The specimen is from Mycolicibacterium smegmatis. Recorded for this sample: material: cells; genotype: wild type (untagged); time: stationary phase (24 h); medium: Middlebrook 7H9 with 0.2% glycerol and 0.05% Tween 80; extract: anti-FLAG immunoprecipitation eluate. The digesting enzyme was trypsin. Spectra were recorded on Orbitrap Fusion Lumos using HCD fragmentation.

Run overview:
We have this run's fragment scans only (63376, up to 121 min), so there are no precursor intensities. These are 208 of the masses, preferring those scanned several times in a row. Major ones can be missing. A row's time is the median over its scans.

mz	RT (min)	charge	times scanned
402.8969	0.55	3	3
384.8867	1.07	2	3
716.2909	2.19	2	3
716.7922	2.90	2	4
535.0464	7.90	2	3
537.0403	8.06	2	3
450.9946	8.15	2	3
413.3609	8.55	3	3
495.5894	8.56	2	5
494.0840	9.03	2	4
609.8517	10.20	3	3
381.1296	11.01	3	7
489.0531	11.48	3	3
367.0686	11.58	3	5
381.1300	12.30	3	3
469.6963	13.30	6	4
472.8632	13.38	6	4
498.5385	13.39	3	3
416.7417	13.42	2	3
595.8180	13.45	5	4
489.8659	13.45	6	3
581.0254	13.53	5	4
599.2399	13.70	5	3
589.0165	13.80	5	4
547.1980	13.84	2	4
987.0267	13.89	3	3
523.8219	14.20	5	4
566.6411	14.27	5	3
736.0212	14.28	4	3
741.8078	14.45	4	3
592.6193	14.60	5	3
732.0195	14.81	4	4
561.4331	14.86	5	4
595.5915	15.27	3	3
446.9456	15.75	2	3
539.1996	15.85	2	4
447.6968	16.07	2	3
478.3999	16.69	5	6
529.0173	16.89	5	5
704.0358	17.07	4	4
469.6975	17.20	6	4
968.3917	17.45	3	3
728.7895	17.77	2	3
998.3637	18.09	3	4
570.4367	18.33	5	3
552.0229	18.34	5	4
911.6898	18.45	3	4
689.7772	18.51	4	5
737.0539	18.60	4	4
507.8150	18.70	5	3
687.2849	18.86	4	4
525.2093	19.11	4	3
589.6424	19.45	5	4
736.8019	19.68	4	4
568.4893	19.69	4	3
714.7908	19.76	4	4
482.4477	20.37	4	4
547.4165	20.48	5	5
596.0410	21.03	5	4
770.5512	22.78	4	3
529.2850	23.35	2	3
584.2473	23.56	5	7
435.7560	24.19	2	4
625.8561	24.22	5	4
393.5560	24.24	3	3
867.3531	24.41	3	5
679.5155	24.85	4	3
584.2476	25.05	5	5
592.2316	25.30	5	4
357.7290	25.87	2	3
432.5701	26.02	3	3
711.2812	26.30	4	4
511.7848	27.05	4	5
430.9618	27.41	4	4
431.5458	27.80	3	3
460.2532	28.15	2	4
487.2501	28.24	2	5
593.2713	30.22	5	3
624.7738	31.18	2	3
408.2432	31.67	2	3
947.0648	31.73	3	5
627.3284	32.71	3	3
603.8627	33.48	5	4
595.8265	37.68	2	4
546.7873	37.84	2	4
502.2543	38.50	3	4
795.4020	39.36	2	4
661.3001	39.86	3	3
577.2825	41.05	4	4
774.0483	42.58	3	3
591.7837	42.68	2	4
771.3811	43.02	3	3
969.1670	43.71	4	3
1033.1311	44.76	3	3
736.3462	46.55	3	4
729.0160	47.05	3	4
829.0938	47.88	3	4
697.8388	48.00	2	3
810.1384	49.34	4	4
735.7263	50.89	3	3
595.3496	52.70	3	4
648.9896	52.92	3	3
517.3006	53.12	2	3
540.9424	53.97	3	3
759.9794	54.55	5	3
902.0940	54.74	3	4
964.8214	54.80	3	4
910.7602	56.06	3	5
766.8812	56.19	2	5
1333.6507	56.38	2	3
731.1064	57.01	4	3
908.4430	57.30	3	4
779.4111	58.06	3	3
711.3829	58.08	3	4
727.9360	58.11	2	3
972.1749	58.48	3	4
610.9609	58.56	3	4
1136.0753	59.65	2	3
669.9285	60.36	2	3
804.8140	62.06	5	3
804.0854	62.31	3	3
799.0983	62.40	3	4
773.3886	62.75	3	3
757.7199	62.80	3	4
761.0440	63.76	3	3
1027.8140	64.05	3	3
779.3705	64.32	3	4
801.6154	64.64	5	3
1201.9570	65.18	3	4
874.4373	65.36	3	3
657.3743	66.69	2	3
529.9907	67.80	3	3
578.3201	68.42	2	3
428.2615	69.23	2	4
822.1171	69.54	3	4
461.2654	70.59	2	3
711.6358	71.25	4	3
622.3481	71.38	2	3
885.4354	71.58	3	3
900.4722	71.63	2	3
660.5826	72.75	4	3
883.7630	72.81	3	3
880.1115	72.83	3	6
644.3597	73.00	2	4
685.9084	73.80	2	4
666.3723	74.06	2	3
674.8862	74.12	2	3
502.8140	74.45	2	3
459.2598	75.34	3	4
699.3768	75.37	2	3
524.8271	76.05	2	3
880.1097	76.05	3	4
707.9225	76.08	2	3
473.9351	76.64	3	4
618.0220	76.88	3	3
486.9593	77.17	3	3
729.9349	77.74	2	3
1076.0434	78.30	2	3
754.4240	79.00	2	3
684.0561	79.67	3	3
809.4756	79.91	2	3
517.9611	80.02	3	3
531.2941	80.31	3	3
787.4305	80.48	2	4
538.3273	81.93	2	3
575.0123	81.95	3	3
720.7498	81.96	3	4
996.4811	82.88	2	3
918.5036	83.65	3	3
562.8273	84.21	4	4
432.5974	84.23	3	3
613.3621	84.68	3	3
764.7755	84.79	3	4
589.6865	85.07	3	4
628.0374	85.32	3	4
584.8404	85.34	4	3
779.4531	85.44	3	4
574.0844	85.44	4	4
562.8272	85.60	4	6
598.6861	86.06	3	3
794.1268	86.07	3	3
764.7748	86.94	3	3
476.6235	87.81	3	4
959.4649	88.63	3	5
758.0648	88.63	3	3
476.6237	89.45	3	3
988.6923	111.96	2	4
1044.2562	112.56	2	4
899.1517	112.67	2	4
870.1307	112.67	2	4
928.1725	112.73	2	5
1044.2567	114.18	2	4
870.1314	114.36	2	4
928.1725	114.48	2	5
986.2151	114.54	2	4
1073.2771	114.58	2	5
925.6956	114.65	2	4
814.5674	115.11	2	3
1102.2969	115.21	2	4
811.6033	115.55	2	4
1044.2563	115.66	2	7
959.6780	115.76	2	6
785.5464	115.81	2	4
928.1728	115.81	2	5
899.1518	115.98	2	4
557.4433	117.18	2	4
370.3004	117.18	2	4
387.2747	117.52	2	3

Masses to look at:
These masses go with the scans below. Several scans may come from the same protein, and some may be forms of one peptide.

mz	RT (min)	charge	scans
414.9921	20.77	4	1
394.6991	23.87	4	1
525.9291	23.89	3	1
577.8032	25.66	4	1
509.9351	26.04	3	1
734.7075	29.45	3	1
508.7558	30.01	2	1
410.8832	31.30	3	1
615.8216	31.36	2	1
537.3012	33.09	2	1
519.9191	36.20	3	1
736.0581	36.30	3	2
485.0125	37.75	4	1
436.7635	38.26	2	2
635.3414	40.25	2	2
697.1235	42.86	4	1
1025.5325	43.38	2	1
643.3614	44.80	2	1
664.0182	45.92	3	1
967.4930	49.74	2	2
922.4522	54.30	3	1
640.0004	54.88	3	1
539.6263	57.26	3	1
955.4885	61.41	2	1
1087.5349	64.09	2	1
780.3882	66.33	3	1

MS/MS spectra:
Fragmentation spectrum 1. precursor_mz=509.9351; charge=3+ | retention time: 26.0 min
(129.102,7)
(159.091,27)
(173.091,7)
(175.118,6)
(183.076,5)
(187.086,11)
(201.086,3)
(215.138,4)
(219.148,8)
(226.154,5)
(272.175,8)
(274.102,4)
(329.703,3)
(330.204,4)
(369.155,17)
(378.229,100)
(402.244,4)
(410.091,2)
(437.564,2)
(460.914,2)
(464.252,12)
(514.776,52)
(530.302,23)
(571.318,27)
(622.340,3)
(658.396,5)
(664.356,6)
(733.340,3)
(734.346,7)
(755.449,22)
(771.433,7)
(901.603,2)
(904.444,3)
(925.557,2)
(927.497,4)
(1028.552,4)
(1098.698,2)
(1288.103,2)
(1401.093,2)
Possible peptides: {"EAWLTGDPKQQVR": "99%"}
From: ATP synthase subunit alpha (atpA, A0R202)
Labelled peaks:
159.091 → imm(W)
173.091 → a2
175.118 → y1
183.076 → b2-H2O
201.086 → b2
215.138 → int. LT
226.154 → int. PK
274.102 → int. TGD
329.703 → y5^2
369.155 → b3-H2O
378.229 → y6^2
402.244 → y3
464.252 → y8^2
514.776 → y9^2
530.302 → y4
571.318 → y10^2
658.396 → y5
664.356 → y11^2
755.449 → y6
927.497 → y8
1028.552 → y9

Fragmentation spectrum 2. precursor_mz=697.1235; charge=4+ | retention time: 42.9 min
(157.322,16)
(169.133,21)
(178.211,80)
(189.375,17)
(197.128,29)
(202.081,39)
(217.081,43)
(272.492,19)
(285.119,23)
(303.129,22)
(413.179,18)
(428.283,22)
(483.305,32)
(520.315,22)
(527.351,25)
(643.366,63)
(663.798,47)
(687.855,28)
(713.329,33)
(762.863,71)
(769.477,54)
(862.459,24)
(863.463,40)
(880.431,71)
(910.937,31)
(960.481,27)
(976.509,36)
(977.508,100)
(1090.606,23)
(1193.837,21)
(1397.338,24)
Possible peptides: {"LC[Carbamidomethyl]AEPHPPTGHEVVPAGAPVIEVPALK": "90%"}
From: Transmembrane ATP-binding protein ABC transporter cydD (cydD, I7FLK3)
Labelled peaks:
428.283 → y4
483.305 → y9^2
527.351 → y5
663.798 → b12^2
713.329 → b13^2
762.863 → b14^2
769.477 → y7
910.937 → b18^2

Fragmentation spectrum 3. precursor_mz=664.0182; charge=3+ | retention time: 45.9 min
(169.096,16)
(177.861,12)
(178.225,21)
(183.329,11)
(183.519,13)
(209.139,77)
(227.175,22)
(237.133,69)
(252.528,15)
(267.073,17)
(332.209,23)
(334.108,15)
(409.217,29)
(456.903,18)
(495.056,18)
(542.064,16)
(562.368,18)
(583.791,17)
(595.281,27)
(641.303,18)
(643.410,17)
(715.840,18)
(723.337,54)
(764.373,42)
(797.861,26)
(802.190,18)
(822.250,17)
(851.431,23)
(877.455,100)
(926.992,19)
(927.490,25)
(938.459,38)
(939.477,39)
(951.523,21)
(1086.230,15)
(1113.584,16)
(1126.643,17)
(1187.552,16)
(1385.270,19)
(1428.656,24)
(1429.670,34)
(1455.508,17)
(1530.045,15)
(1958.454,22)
Possible peptides: {"HVLIVFDDLSKQADAYR": "99%"}
From: ATP synthase subunit alpha (atpA, A0R202)
Labelled peaks:
209.139 → a2
227.175 → int. LI
237.133 → b2
332.209 → b3-H2O
409.217 → y3
562.368 → b5
583.791 → y10^2
595.281 → y5
641.303 → y11^2
723.337 → y6
764.373 → y13^2
851.431 → y7
877.455 → y15^2
926.992 → y16^2
927.490 → y16^2 iso1
938.459 → y8
939.477 → b8
1428.656 → y12
1429.670 → y12 iso1

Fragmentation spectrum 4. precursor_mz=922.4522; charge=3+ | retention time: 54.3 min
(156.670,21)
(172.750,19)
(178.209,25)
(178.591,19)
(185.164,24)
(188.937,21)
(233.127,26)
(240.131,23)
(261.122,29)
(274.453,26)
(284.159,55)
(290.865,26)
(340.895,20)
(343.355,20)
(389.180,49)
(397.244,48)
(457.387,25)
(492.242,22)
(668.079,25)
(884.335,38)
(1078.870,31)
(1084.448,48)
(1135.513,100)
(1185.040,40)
Possible peptides: {"SPVLVGIDGSPASEDATAFAFDEASRR": "60%"}
From: Universal stress protein family protein (MSMEG_3940, A0QZ91), if the peptide is right
Labelled peaks:
284.159 → b3
397.244 → b4
1135.513 → y22^2
1185.040 → y23^2

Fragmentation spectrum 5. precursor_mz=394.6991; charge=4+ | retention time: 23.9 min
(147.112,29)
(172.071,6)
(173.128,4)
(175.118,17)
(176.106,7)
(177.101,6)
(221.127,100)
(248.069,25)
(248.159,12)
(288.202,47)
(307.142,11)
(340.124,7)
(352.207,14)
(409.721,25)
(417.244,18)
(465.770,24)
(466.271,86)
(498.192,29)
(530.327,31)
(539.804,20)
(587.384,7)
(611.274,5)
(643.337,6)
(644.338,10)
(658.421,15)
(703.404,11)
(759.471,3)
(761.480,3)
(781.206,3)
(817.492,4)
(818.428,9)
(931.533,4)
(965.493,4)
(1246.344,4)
Possible peptides: {"ASHSDIFDGIRETK": "90%"}
From: ATP synthase subunit alpha (atpA, A0R202)
Labelled peaks:
147.112 → y1
248.159 → y2
340.124 → int. HSD
352.207 → y6^2
409.721 → y7^2
498.192 → b5
611.274 → b6
703.404 → y6
818.428 → y7
965.493 → y8

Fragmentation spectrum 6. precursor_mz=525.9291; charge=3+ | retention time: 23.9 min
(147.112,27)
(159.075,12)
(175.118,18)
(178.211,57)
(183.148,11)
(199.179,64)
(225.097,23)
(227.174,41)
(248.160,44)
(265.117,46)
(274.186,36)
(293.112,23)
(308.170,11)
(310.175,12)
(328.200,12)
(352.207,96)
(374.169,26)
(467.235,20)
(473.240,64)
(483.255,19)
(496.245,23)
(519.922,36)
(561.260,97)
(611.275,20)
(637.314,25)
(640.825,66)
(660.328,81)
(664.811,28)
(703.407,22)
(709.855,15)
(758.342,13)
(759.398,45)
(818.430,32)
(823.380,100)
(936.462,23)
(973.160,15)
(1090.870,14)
The same neutral mass as scan 5, at another charge and at about the same time. The peaks in common include scan 5's b6, y1, y2, y6, y6^2 and y7.
Possible peptides: {"ASHSDIFDGIRETK": "98%"}
From: ATP synthase subunit alpha (atpA, A0R202)
Labelled peaks:
147.112 → y1
159.075 → b2
248.160 → y2
352.207 → y6^2
473.240 → y12^3
483.255 → y8^2
519.922 → parent-H2O^3
611.275 → b6
640.825 → y11^2
664.811 → b12^2
703.407 → y6
758.342 → b7
818.430 → y7

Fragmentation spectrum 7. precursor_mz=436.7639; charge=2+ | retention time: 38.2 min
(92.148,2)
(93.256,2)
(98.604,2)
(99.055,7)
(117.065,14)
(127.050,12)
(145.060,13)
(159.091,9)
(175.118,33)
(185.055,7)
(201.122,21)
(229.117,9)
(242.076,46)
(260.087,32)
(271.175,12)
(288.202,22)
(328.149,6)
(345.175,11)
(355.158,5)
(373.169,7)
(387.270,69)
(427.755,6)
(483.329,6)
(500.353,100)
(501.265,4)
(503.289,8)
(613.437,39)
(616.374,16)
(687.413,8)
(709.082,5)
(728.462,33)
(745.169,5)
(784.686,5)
Possible peptides: {"DEKLVLR": "65%"}
From: NUDIX hydrolase (MSMEI_1017, I7FIX8), if the peptide is right
Labelled peaks:
175.118 → y1
271.175 → y2-NH3
288.202 → y2
345.175 → a3
355.158 → b3-H2O
373.169 → b3
387.270 → y3
427.755 → parent-H2O^2
483.329 → y4-NH3
500.353 → y4

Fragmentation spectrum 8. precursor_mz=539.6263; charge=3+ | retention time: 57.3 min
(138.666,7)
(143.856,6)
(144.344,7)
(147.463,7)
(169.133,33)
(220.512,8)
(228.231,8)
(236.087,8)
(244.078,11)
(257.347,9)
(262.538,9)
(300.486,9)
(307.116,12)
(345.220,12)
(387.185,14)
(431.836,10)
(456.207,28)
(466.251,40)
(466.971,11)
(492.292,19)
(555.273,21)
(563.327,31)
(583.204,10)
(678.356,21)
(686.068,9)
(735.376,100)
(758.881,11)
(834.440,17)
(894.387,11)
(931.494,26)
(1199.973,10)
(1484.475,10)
Possible peptides: {"TGEVLSVPVGDAFLGR": "99%"}
From: ATP synthase subunit alpha (atpA, A0R202)
Labelled peaks:
345.220 → y3
387.185 → b4
466.251 → y9^2
492.292 → y4
563.327 → y5
678.356 → y6
735.376 → y7
834.440 → y8
931.494 → y9

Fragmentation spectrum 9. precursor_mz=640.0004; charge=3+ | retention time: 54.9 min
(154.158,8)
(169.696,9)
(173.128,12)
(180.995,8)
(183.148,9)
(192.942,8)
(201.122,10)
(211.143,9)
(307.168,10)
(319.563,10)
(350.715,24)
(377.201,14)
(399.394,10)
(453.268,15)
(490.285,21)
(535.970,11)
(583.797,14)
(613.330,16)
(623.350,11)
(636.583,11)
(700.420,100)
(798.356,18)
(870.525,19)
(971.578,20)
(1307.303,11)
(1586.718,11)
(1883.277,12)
Possible peptides: {"LSDELGGGSMTGLPIIETK": "90%"}
From: ATP synthase subunit alpha (atpA, A0R202)
Labelled peaks:
173.128 → a2
183.148 → int. LP-CO
201.122 → b2
211.143 → int. LP
350.715 → y6^2
377.201 → y3
453.268 → int. PIIE
490.285 → y4
700.420 → y6
798.356 → b9-H2O
870.525 → y8
971.578 → y9

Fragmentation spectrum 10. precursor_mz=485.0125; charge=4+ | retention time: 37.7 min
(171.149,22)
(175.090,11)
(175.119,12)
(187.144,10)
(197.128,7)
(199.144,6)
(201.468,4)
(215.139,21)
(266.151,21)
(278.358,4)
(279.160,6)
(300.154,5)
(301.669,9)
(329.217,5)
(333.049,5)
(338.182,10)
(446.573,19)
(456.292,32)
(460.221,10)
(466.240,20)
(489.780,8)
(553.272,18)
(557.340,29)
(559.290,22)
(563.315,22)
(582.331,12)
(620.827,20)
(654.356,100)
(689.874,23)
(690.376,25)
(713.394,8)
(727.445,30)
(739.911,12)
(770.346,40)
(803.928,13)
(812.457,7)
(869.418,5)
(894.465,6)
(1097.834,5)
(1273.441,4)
Possible peptides: {"AMKEVAGSLRLDLSQYR": "99%"}
From: ATP synthase subunit alpha (atpA, A0R202)
Labelled peaks:
175.090 → a2
175.119 → y1
338.182 → y2
460.221 → b4
466.240 → y3
553.272 → y4
559.290 → b5
582.331 → y9^2
654.356 → y11^2
689.874 → y12^2
690.376 → y12^2 iso1
803.928 → y14^2
894.465 → y7
Likely interfering peptide: ELGLTPLAR, charge 2, m/z 485.29; its peaks: b3 300.154, y4 456.292, y5 557.340, y7 727.445

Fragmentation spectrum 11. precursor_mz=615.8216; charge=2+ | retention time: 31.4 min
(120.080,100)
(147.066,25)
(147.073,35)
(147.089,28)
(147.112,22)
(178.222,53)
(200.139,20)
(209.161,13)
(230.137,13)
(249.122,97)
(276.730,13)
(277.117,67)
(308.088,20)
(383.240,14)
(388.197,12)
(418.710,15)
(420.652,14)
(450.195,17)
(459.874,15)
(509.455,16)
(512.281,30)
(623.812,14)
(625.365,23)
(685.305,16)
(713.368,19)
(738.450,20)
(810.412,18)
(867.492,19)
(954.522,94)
Possible peptides: {"FESELLEHVK": "99%"}
From: ATP synthase subunit alpha (atpA, A0R202)
Labelled peaks:
120.080 → imm(F)
147.112 → y1
249.122 → a2
277.117 → b2
383.240 → y3
512.281 → y4
625.365 → y5
738.450 → y6
867.492 → y7
954.522 → y8

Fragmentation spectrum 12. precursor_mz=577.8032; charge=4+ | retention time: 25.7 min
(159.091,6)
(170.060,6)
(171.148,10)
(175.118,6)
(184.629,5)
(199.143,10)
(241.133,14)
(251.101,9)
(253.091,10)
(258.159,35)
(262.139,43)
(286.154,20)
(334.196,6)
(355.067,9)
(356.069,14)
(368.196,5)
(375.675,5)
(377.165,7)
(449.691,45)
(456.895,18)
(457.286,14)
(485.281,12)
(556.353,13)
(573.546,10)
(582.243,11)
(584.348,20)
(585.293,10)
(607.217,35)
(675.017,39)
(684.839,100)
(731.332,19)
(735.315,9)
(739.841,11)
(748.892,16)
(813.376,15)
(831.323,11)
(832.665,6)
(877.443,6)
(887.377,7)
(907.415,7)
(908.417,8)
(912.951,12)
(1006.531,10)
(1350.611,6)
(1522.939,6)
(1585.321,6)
Possible peptides: {"WVVVAEGAKPPAGPGGPHGSGPAGR": "90%"}
From: DUF4328 domain-containing protein (MSMEI_6256, I7GAT1)
Labelled peaks:
159.091 → imm(W)
175.118 → y1
258.159 → a2
286.154 → b2
456.895 → y16^3
573.546 → parent-NH3^4
585.293 → y20^3
675.017 → y23^3
684.839 → y16^2
748.892 → y17^2
877.443 → y20^2
912.951 → y21^2

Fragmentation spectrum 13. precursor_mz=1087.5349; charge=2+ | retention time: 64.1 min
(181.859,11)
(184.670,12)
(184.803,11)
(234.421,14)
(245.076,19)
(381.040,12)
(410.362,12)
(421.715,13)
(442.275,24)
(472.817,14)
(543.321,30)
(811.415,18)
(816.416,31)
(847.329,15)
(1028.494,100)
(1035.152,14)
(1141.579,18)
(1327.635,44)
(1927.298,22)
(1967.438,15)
Possible peptides: {"SVGFDEVLGELPDGSETPLGR": "90%"}
From: Transmembrane ATP-binding protein ABC transporter cydD (cydD, I7FLK3)
Labelled peaks:
245.076 → int. DE
442.275 → y4
543.321 → y5
816.416 → y8
1028.494 → y10
1141.579 → y11
1327.635 → y13

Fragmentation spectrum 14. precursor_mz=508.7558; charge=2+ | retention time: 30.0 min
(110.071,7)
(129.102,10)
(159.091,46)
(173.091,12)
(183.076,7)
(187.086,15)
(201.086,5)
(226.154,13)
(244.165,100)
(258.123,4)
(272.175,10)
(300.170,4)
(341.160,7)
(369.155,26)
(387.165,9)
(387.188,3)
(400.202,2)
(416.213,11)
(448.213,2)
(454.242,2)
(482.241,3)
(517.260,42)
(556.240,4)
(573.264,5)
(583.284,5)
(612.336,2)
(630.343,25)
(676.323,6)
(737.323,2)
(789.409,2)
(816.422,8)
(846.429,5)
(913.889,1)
Compared with scan 1, this peptide measures about 511.29 Da lighter. Shared peaks include scan 1's b2. Moved by the same mass: scan 1's y6 to 244.165 (y2 here), y8 to 416.213 (y4 here), y9 to 517.260 (y5 here).
Possible peptides: {"EAWLTGDPK": "99%"}
From: ATP synthase subunit alpha (atpA, A0R202)
Labelled peaks:
129.102 → y1-H2O
159.091 → imm(W)
173.091 → a2
183.076 → b2-H2O
201.086 → b2
226.154 → y2-H2O
244.165 → y2
258.123 → int. AW
272.175 → int. WL-CO
300.170 → int. WL
369.155 → b3-H2O
387.165 → b3
387.188 → int. LTGD
400.202 → y7-NH3^2
416.213 → y4
482.241 → b4-H2O
517.260 → y5
583.284 → b5-H2O
612.336 → y6-H2O
630.343 → y6
816.422 → y7

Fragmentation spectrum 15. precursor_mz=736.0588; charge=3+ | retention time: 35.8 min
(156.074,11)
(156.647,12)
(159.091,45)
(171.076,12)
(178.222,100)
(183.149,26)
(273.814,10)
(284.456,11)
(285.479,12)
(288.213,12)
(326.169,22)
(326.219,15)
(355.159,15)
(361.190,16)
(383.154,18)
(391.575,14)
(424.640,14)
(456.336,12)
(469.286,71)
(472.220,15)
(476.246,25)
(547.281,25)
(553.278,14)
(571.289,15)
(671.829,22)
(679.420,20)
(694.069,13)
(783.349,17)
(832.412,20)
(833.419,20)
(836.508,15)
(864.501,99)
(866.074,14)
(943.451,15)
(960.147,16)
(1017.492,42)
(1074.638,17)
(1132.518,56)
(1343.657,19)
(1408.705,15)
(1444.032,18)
Possible peptides: {"RVVNPLGQPIDGQGDIAAETR": "90%"}
From: ATP synthase subunit alpha (atpA, A0R202)
Labelled peaks:
326.169 → int. PID
469.286 → b4
472.220 → y9-NH3^2
476.246 → y4
547.281 → y5
671.829 → y13^2
679.420 → b6
832.412 → y8
833.419 → y8 iso1
836.508 → a8
864.501 → b8
943.451 → y9-NH3
1017.492 → y10
1074.638 → b10
1132.518 → y11

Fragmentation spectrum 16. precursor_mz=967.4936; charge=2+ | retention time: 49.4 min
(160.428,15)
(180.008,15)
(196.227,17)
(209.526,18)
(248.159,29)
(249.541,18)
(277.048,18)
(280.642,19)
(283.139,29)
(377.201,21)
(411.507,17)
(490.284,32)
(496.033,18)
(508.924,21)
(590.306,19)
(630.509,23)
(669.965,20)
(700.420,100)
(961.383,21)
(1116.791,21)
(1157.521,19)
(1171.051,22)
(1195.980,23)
Relative to scan 9, the neutral mass is about 15.99 Da heavier. Shared peaks include that scan's y3, y4 and y6.
Possible peptides: {"LSDELGGGSM[Oxidation]TGLPIIETK": "60%"}
From: ATP synthase subunit alpha (atpA, A0R202), if the peptide is right
Labelled peaks:
248.159 → y2
377.201 → y3
490.284 → y4
700.420 → y6

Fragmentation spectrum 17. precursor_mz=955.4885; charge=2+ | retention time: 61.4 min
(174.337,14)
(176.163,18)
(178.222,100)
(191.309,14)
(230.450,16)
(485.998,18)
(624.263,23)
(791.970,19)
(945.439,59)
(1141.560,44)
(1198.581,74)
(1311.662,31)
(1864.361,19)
Possible peptides: {"ENLELLGPVPGLDEVC[Carbamidomethyl]R": "90%"}
From: Transmembrane ATP-binding protein ABC transporter cydD (cydD, I7FLK3)
Labelled peaks:
945.439 → y8
1141.560 → y10
1198.581 → y11
1311.662 → y12

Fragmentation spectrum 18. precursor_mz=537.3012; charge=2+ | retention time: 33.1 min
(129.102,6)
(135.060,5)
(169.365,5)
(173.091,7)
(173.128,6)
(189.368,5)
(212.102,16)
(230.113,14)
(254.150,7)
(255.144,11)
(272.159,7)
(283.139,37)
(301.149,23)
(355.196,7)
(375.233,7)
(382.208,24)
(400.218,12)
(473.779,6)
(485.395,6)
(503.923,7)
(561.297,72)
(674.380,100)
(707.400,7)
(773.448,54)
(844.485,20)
Possible peptides: {"GATAVIGELSR": "99%"}
From: Transmembrane ATP-binding protein ABC transporter cydD (cydD, I7FLK3)
Labelled peaks:
173.091 → int. AT
212.102 → b3-H2O
230.113 → b3
254.150 → int. TAV-H2O
272.159 → int. TAV
283.139 → b4-H2O
301.149 → b4
375.233 → y3
382.208 → b5-H2O
400.218 → b5
561.297 → y5
674.380 → y6
773.448 → y7
844.485 → y8

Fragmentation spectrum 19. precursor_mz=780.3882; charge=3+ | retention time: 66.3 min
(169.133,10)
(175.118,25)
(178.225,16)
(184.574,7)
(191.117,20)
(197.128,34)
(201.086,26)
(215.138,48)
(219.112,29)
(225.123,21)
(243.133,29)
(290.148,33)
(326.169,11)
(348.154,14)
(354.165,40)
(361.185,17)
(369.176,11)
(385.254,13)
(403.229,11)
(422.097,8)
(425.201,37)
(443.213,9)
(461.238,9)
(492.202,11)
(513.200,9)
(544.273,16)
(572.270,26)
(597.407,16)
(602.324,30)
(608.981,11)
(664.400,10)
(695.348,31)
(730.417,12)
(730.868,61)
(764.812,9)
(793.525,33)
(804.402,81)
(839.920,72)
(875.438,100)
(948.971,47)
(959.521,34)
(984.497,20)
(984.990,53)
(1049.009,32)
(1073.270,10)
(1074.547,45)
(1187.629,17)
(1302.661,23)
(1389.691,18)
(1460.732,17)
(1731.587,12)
Possible peptides: {"ELEAFAAFASDLDAASKAQLDR": "99%"}
From: ATP synthase subunit alpha (atpA, A0R202)
Labelled peaks:
175.118 → y1
191.117 → int. AF-CO
201.086 → int. EA
215.138 → a2
219.112 → int. AF
225.123 → b2-H2O
243.133 → b2
290.148 → y2
348.154 → int. EAF
354.165 → b3-H2O
361.185 → int. AFAA
403.229 → y3
425.201 → b4-H2O
443.213 → b4
461.238 → int. LEAF
572.270 → b5-H2O
602.324 → y5
695.348 → y13^2
730.417 → y6
730.868 → y14^2
804.402 → y15^2
839.920 → y16^2
875.438 → y17^2
948.971 → y18^2
959.521 → y9
984.497 → y19^2
1049.009 → y20^2
1074.547 → y10
1187.629 → y11
1302.661 → y12
1389.691 → y13
1460.732 → y14

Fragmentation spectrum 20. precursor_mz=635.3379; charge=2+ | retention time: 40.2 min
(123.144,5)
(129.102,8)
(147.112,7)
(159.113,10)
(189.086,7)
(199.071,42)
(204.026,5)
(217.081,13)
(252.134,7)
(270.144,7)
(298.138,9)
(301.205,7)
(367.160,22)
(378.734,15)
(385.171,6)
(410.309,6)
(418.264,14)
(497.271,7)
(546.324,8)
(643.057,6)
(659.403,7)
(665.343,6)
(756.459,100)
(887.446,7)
Possible peptides: {"[Gln->pyro-Glu]-QSVSEPLQTGIK": "99%"}
From: ATP synthase subunit alpha (atpA, A0R202)
Labelled peaks:
129.102 → y1-H2O
147.112 → y1
189.086 → int. SE-CO
199.071 → b2
217.081 → int. SE
270.144 → a3
298.138 → b3
367.160 → b4-H2O
378.734 → y7^2
385.171 → b4
418.264 → y4
497.271 → int. PLQTG
546.324 → y5
659.403 → y6
756.459 → y7

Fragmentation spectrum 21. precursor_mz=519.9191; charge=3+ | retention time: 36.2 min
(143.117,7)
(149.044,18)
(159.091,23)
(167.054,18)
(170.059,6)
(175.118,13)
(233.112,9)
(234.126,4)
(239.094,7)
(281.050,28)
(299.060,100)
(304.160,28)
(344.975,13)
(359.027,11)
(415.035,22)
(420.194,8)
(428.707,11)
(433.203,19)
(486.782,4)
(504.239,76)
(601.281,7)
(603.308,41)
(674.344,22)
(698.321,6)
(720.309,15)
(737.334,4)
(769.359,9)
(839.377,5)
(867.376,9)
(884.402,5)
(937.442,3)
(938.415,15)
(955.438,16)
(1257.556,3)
Possible peptides: {"WGLHQDFAVAEER": "99%"}
From: DUF4328 domain-containing protein (MSMEI_6256, I7GAT1)
Labelled peaks:
159.091 → imm(W)
175.118 → y1
304.160 → y2
433.203 → y3
504.239 → y4
601.281 → y10^2
603.308 → y5
674.344 → y6
720.309 → b6-NH3
737.334 → b6
867.376 → b7-NH3
884.402 → b7
938.415 → b8-NH3
955.438 → b8

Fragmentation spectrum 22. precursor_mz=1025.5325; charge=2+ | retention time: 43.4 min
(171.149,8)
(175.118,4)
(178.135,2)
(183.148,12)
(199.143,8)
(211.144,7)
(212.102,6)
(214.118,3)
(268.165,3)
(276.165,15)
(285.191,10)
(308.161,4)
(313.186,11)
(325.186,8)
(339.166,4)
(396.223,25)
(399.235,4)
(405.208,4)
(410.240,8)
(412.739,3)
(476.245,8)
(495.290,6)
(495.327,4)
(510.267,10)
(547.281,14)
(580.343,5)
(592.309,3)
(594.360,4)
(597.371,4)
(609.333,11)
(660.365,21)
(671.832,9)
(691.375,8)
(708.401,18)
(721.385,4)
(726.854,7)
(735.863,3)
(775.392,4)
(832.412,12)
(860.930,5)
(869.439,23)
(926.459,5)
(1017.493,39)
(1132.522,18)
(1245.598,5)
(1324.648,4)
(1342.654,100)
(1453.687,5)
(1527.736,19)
Relative to scan 15, this peptide measures about 156.10 Da lighter. Recurring here: scan 15's y4, y5, y8, y10, y11 and y13^2. Shifted by that mass: scan 15's b4 to 313.186 (b3 here), b8 to 708.401 (b7 here).
Possible peptides: {"VVNPLGQPIDGQGDIAAETR": "99%"}
From: ATP synthase subunit alpha (atpA, A0R202)
Labelled peaks:
171.149 → a2
175.118 → y1
183.148 → int. PL-CO
199.143 → b2
211.144 → int. PL
212.102 → int. NP
214.118 → int. VN
268.165 → int. PLG
276.165 → y2
285.191 → a3
313.186 → b3
325.186 → int. NPL
396.223 → int. PLGQ
405.208 → y3
410.240 → b4
476.245 → y4
547.281 → y5
580.343 → b6
660.365 → y6
671.832 → y13^2
691.375 → b7-NH3
708.401 → b7
726.854 → y14-H2O^2
735.863 → y14^2
775.392 → y7
832.412 → y8
860.930 → y17-NH3^2
869.439 → y17^2
926.459 → y18^2
1017.493 → y10
1132.522 → y11
1245.598 → y12
1324.648 → y13-H2O
1342.654 → y13
1453.687 → y14-NH3
1527.736 → y15

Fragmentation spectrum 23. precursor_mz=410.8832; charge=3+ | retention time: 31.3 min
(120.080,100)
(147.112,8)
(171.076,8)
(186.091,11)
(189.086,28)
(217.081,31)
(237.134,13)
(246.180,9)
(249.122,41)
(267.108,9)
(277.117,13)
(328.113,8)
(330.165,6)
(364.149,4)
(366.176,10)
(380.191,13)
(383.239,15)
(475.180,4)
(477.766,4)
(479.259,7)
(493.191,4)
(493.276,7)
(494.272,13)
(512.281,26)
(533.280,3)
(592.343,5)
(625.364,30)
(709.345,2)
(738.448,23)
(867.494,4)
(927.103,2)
The same neutral mass as scan 11, at another charge and at about the same time. Shared peaks include scan 11's b2, y1, y3, y4, y5, y6 and y7.
Possible peptides: {"FESELLEHVK": "99%"}
From: ATP synthase subunit alpha (atpA, A0R202)
Labelled peaks:
120.080 → imm(F)
147.112 → y1
189.086 → int. ES-CO
217.081 → int. ES
237.134 → int. HV
246.180 → y2
249.122 → a2
267.108 → int. EH
277.117 → b2
330.165 → int. SEL
364.149 → b3
366.176 → int. EHV
380.191 → int. LEH
383.239 → y3
475.180 → b4-H2O
477.766 → y8^2
479.259 → int. LEHV
493.191 → b4
493.276 → int. LLEH
494.272 → y4-H2O
512.281 → y4
533.280 → y9-H2O^2
625.364 → y5
738.448 → y6
867.494 → y7

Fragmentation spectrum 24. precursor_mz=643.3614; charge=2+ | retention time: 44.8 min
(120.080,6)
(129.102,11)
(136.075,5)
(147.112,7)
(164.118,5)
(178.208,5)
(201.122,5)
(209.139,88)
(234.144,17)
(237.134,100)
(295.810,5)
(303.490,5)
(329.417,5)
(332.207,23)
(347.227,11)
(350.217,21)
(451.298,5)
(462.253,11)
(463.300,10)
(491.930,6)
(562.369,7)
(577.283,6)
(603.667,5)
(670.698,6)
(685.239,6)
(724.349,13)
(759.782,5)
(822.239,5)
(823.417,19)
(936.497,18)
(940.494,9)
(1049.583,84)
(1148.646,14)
Against scan 3, this peptide measures about 704.32 Da lighter. The peaks in common include that scan's b2 and b5. Shifted by that mass: that scan's y7 to 147.112 (y1 here).
Possible peptides: {"HVLIVFDDLSK": "99%"}
From: ATP synthase subunit alpha (atpA, A0R202)
Labelled peaks:
120.080 → imm(F)
129.102 → y1-H2O
147.112 → y1
201.122 → int. LS
209.139 → a2
234.144 → y2
237.134 → b2
332.207 → b3-H2O
347.227 → y3
350.217 → b3
462.253 → y4
463.300 → b4
562.369 → b5
577.283 → y5
724.349 → y6
823.417 → y7
936.497 → y8
1049.583 → y9
1148.646 → y10

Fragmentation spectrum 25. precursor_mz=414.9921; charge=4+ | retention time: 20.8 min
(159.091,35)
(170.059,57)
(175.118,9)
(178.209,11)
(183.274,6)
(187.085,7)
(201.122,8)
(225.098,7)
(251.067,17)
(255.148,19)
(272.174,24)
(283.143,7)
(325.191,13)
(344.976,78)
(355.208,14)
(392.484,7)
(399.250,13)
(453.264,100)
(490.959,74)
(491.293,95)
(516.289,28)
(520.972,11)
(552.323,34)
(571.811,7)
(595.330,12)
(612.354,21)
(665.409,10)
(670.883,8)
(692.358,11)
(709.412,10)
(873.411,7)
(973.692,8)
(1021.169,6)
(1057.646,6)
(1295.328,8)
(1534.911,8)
Possible peptides: {"WIAVRPGAPPPSRPR": "99%"}
From: DUF4328 domain-containing protein (MSMEI_6256, I7GAT1)
Labelled peaks:
159.091 → imm(W)
175.118 → y1
255.148 → y2-NH3
272.174 → y2
355.208 → y6^2
453.264 → y13^3
490.959 → y14^3
491.293 → y14^3 iso1
516.289 → y10^2
595.330 → y5-NH3
612.354 → y5
670.883 → y13-NH3^2
709.412 → y6

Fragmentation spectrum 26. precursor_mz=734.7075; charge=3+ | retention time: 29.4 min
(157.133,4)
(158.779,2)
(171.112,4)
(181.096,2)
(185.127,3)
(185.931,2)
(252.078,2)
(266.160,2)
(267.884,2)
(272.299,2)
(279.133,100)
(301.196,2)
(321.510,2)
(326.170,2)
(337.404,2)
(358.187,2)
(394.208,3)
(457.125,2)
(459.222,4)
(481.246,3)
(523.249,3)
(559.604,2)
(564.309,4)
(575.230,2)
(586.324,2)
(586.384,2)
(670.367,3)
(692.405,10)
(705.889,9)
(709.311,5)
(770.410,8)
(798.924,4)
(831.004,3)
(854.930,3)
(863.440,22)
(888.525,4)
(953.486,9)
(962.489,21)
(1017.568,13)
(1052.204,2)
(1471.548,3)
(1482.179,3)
Possible peptides: {"AIIEHKPVEPGPAAEGEPTPY": "99%"}
From: Heme exporter protein D (MSMEG_4636, A0R161)
Labelled peaks:
157.133 → a2
185.127 → b2
266.160 → int. HK
279.133 → y2
326.170 → int. PVE
394.208 → int. PGPAA
459.222 → y4-H2O
523.249 → int. PGPAAE
564.309 → b5
586.324 → b11^2
670.367 → b13^2
692.405 → b6
705.889 → b14^2
770.410 → b15^2
798.924 → b16^2
854.930 → b17-NH3^2
863.440 → b17^2
888.525 → b8
953.486 → b19-H2O^2
962.489 → b19^2
1017.568 → b9

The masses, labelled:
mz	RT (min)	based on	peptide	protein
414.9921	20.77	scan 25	WIAVRPGAPPPSRPR	DUF4328 domain-containing protein (I7GAT1)
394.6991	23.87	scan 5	ASHSDIFDGIRETK	atpA
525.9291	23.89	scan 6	ASHSDIFDGIRETK	atpA
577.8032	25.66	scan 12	WVVVAEGAKPPAGPGGPHGSGPAGR	DUF4328 domain-containing protein (I7GAT1)
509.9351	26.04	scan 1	EAWLTGDPKQQVR	atpA
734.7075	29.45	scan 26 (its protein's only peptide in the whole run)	AIIEHKPVEPGPAAEGEPTPY	Heme exporter protein D (A0R161) (rests on one peptide)
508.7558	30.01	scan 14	EAWLTGDPK	atpA
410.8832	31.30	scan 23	FESELLEHVK	atpA
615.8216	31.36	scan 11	FESELLEHVK	atpA
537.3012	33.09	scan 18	GATAVIGELSR	cydD
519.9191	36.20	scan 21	WGLHQDFAVAEER	DUF4328 domain-containing protein (I7GAT1)
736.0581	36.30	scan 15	RVVNPLGQPIDGQGDIAAETR	atpA
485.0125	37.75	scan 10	AMKEVAGSLRLDLSQYR	atpA
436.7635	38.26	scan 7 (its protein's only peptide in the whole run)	DEKLVLR (uncertain)	NUDIX hydrolase (I7FIX8), if the peptide is right (rests on one peptide)
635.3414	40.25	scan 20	[Gln->pyro-Glu]-QSVSEPLQTGIK	atpA
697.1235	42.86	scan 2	LC[Carbamidomethyl]AEPHPPTGHEVVPAGAPVIEVPALK	cydD
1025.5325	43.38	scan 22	VVNPLGQPIDGQGDIAAETR	atpA
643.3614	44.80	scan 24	HVLIVFDDLSK	atpA
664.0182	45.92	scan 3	HVLIVFDDLSKQADAYR	atpA
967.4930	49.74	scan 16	LSDELGGGSM[Oxidation]TGLPIIETK (uncertain)	atpA, if the peptide is right
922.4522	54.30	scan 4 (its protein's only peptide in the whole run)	SPVLVGIDGSPASEDATAFAFDEASRR (uncertain)	Universal stress protein family protein (A0QZ91), if the peptide is right (rests on one peptide)
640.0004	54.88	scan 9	LSDELGGGSMTGLPIIETK	atpA
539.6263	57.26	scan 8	TGEVLSVPVGDAFLGR	atpA
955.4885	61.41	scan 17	ENLELLGPVPGLDEVC[Carbamidomethyl]R	cydD
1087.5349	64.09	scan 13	SVGFDEVLGELPDGSETPLGR	cydD
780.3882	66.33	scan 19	ELEAFAAFASDLDAASKAQLDR	atpA

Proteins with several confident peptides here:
- Scans 1, 3, 5, 6, 8, 9, 10, 11, 14, 15, 19, 20, 22, 23 and 24: 13 peptides of ATP synthase subunit alpha (atpA, A0R202). These scans cover residues 94-129, 143-154, 191-203, 266-282, 315-333, 385-423 and 467-490 of its 548 residues. Scan 16 may belong here too.
- Scans 2, 13, 17 and 18: 4 peptides of Transmembrane ATP-binding protein ABC transporter cydD (cydD, I7FLK3). These scans cover residues 63-73, 291-317 and 389-426 of its 509 residues.
- Scans 12, 21 and 25: 3 peptides of DUF4328 domain-containing protein (MSMEI_6256, I7GAT1). These scans cover residues 62-76, 92-104 and 316-340 of its 385 residues.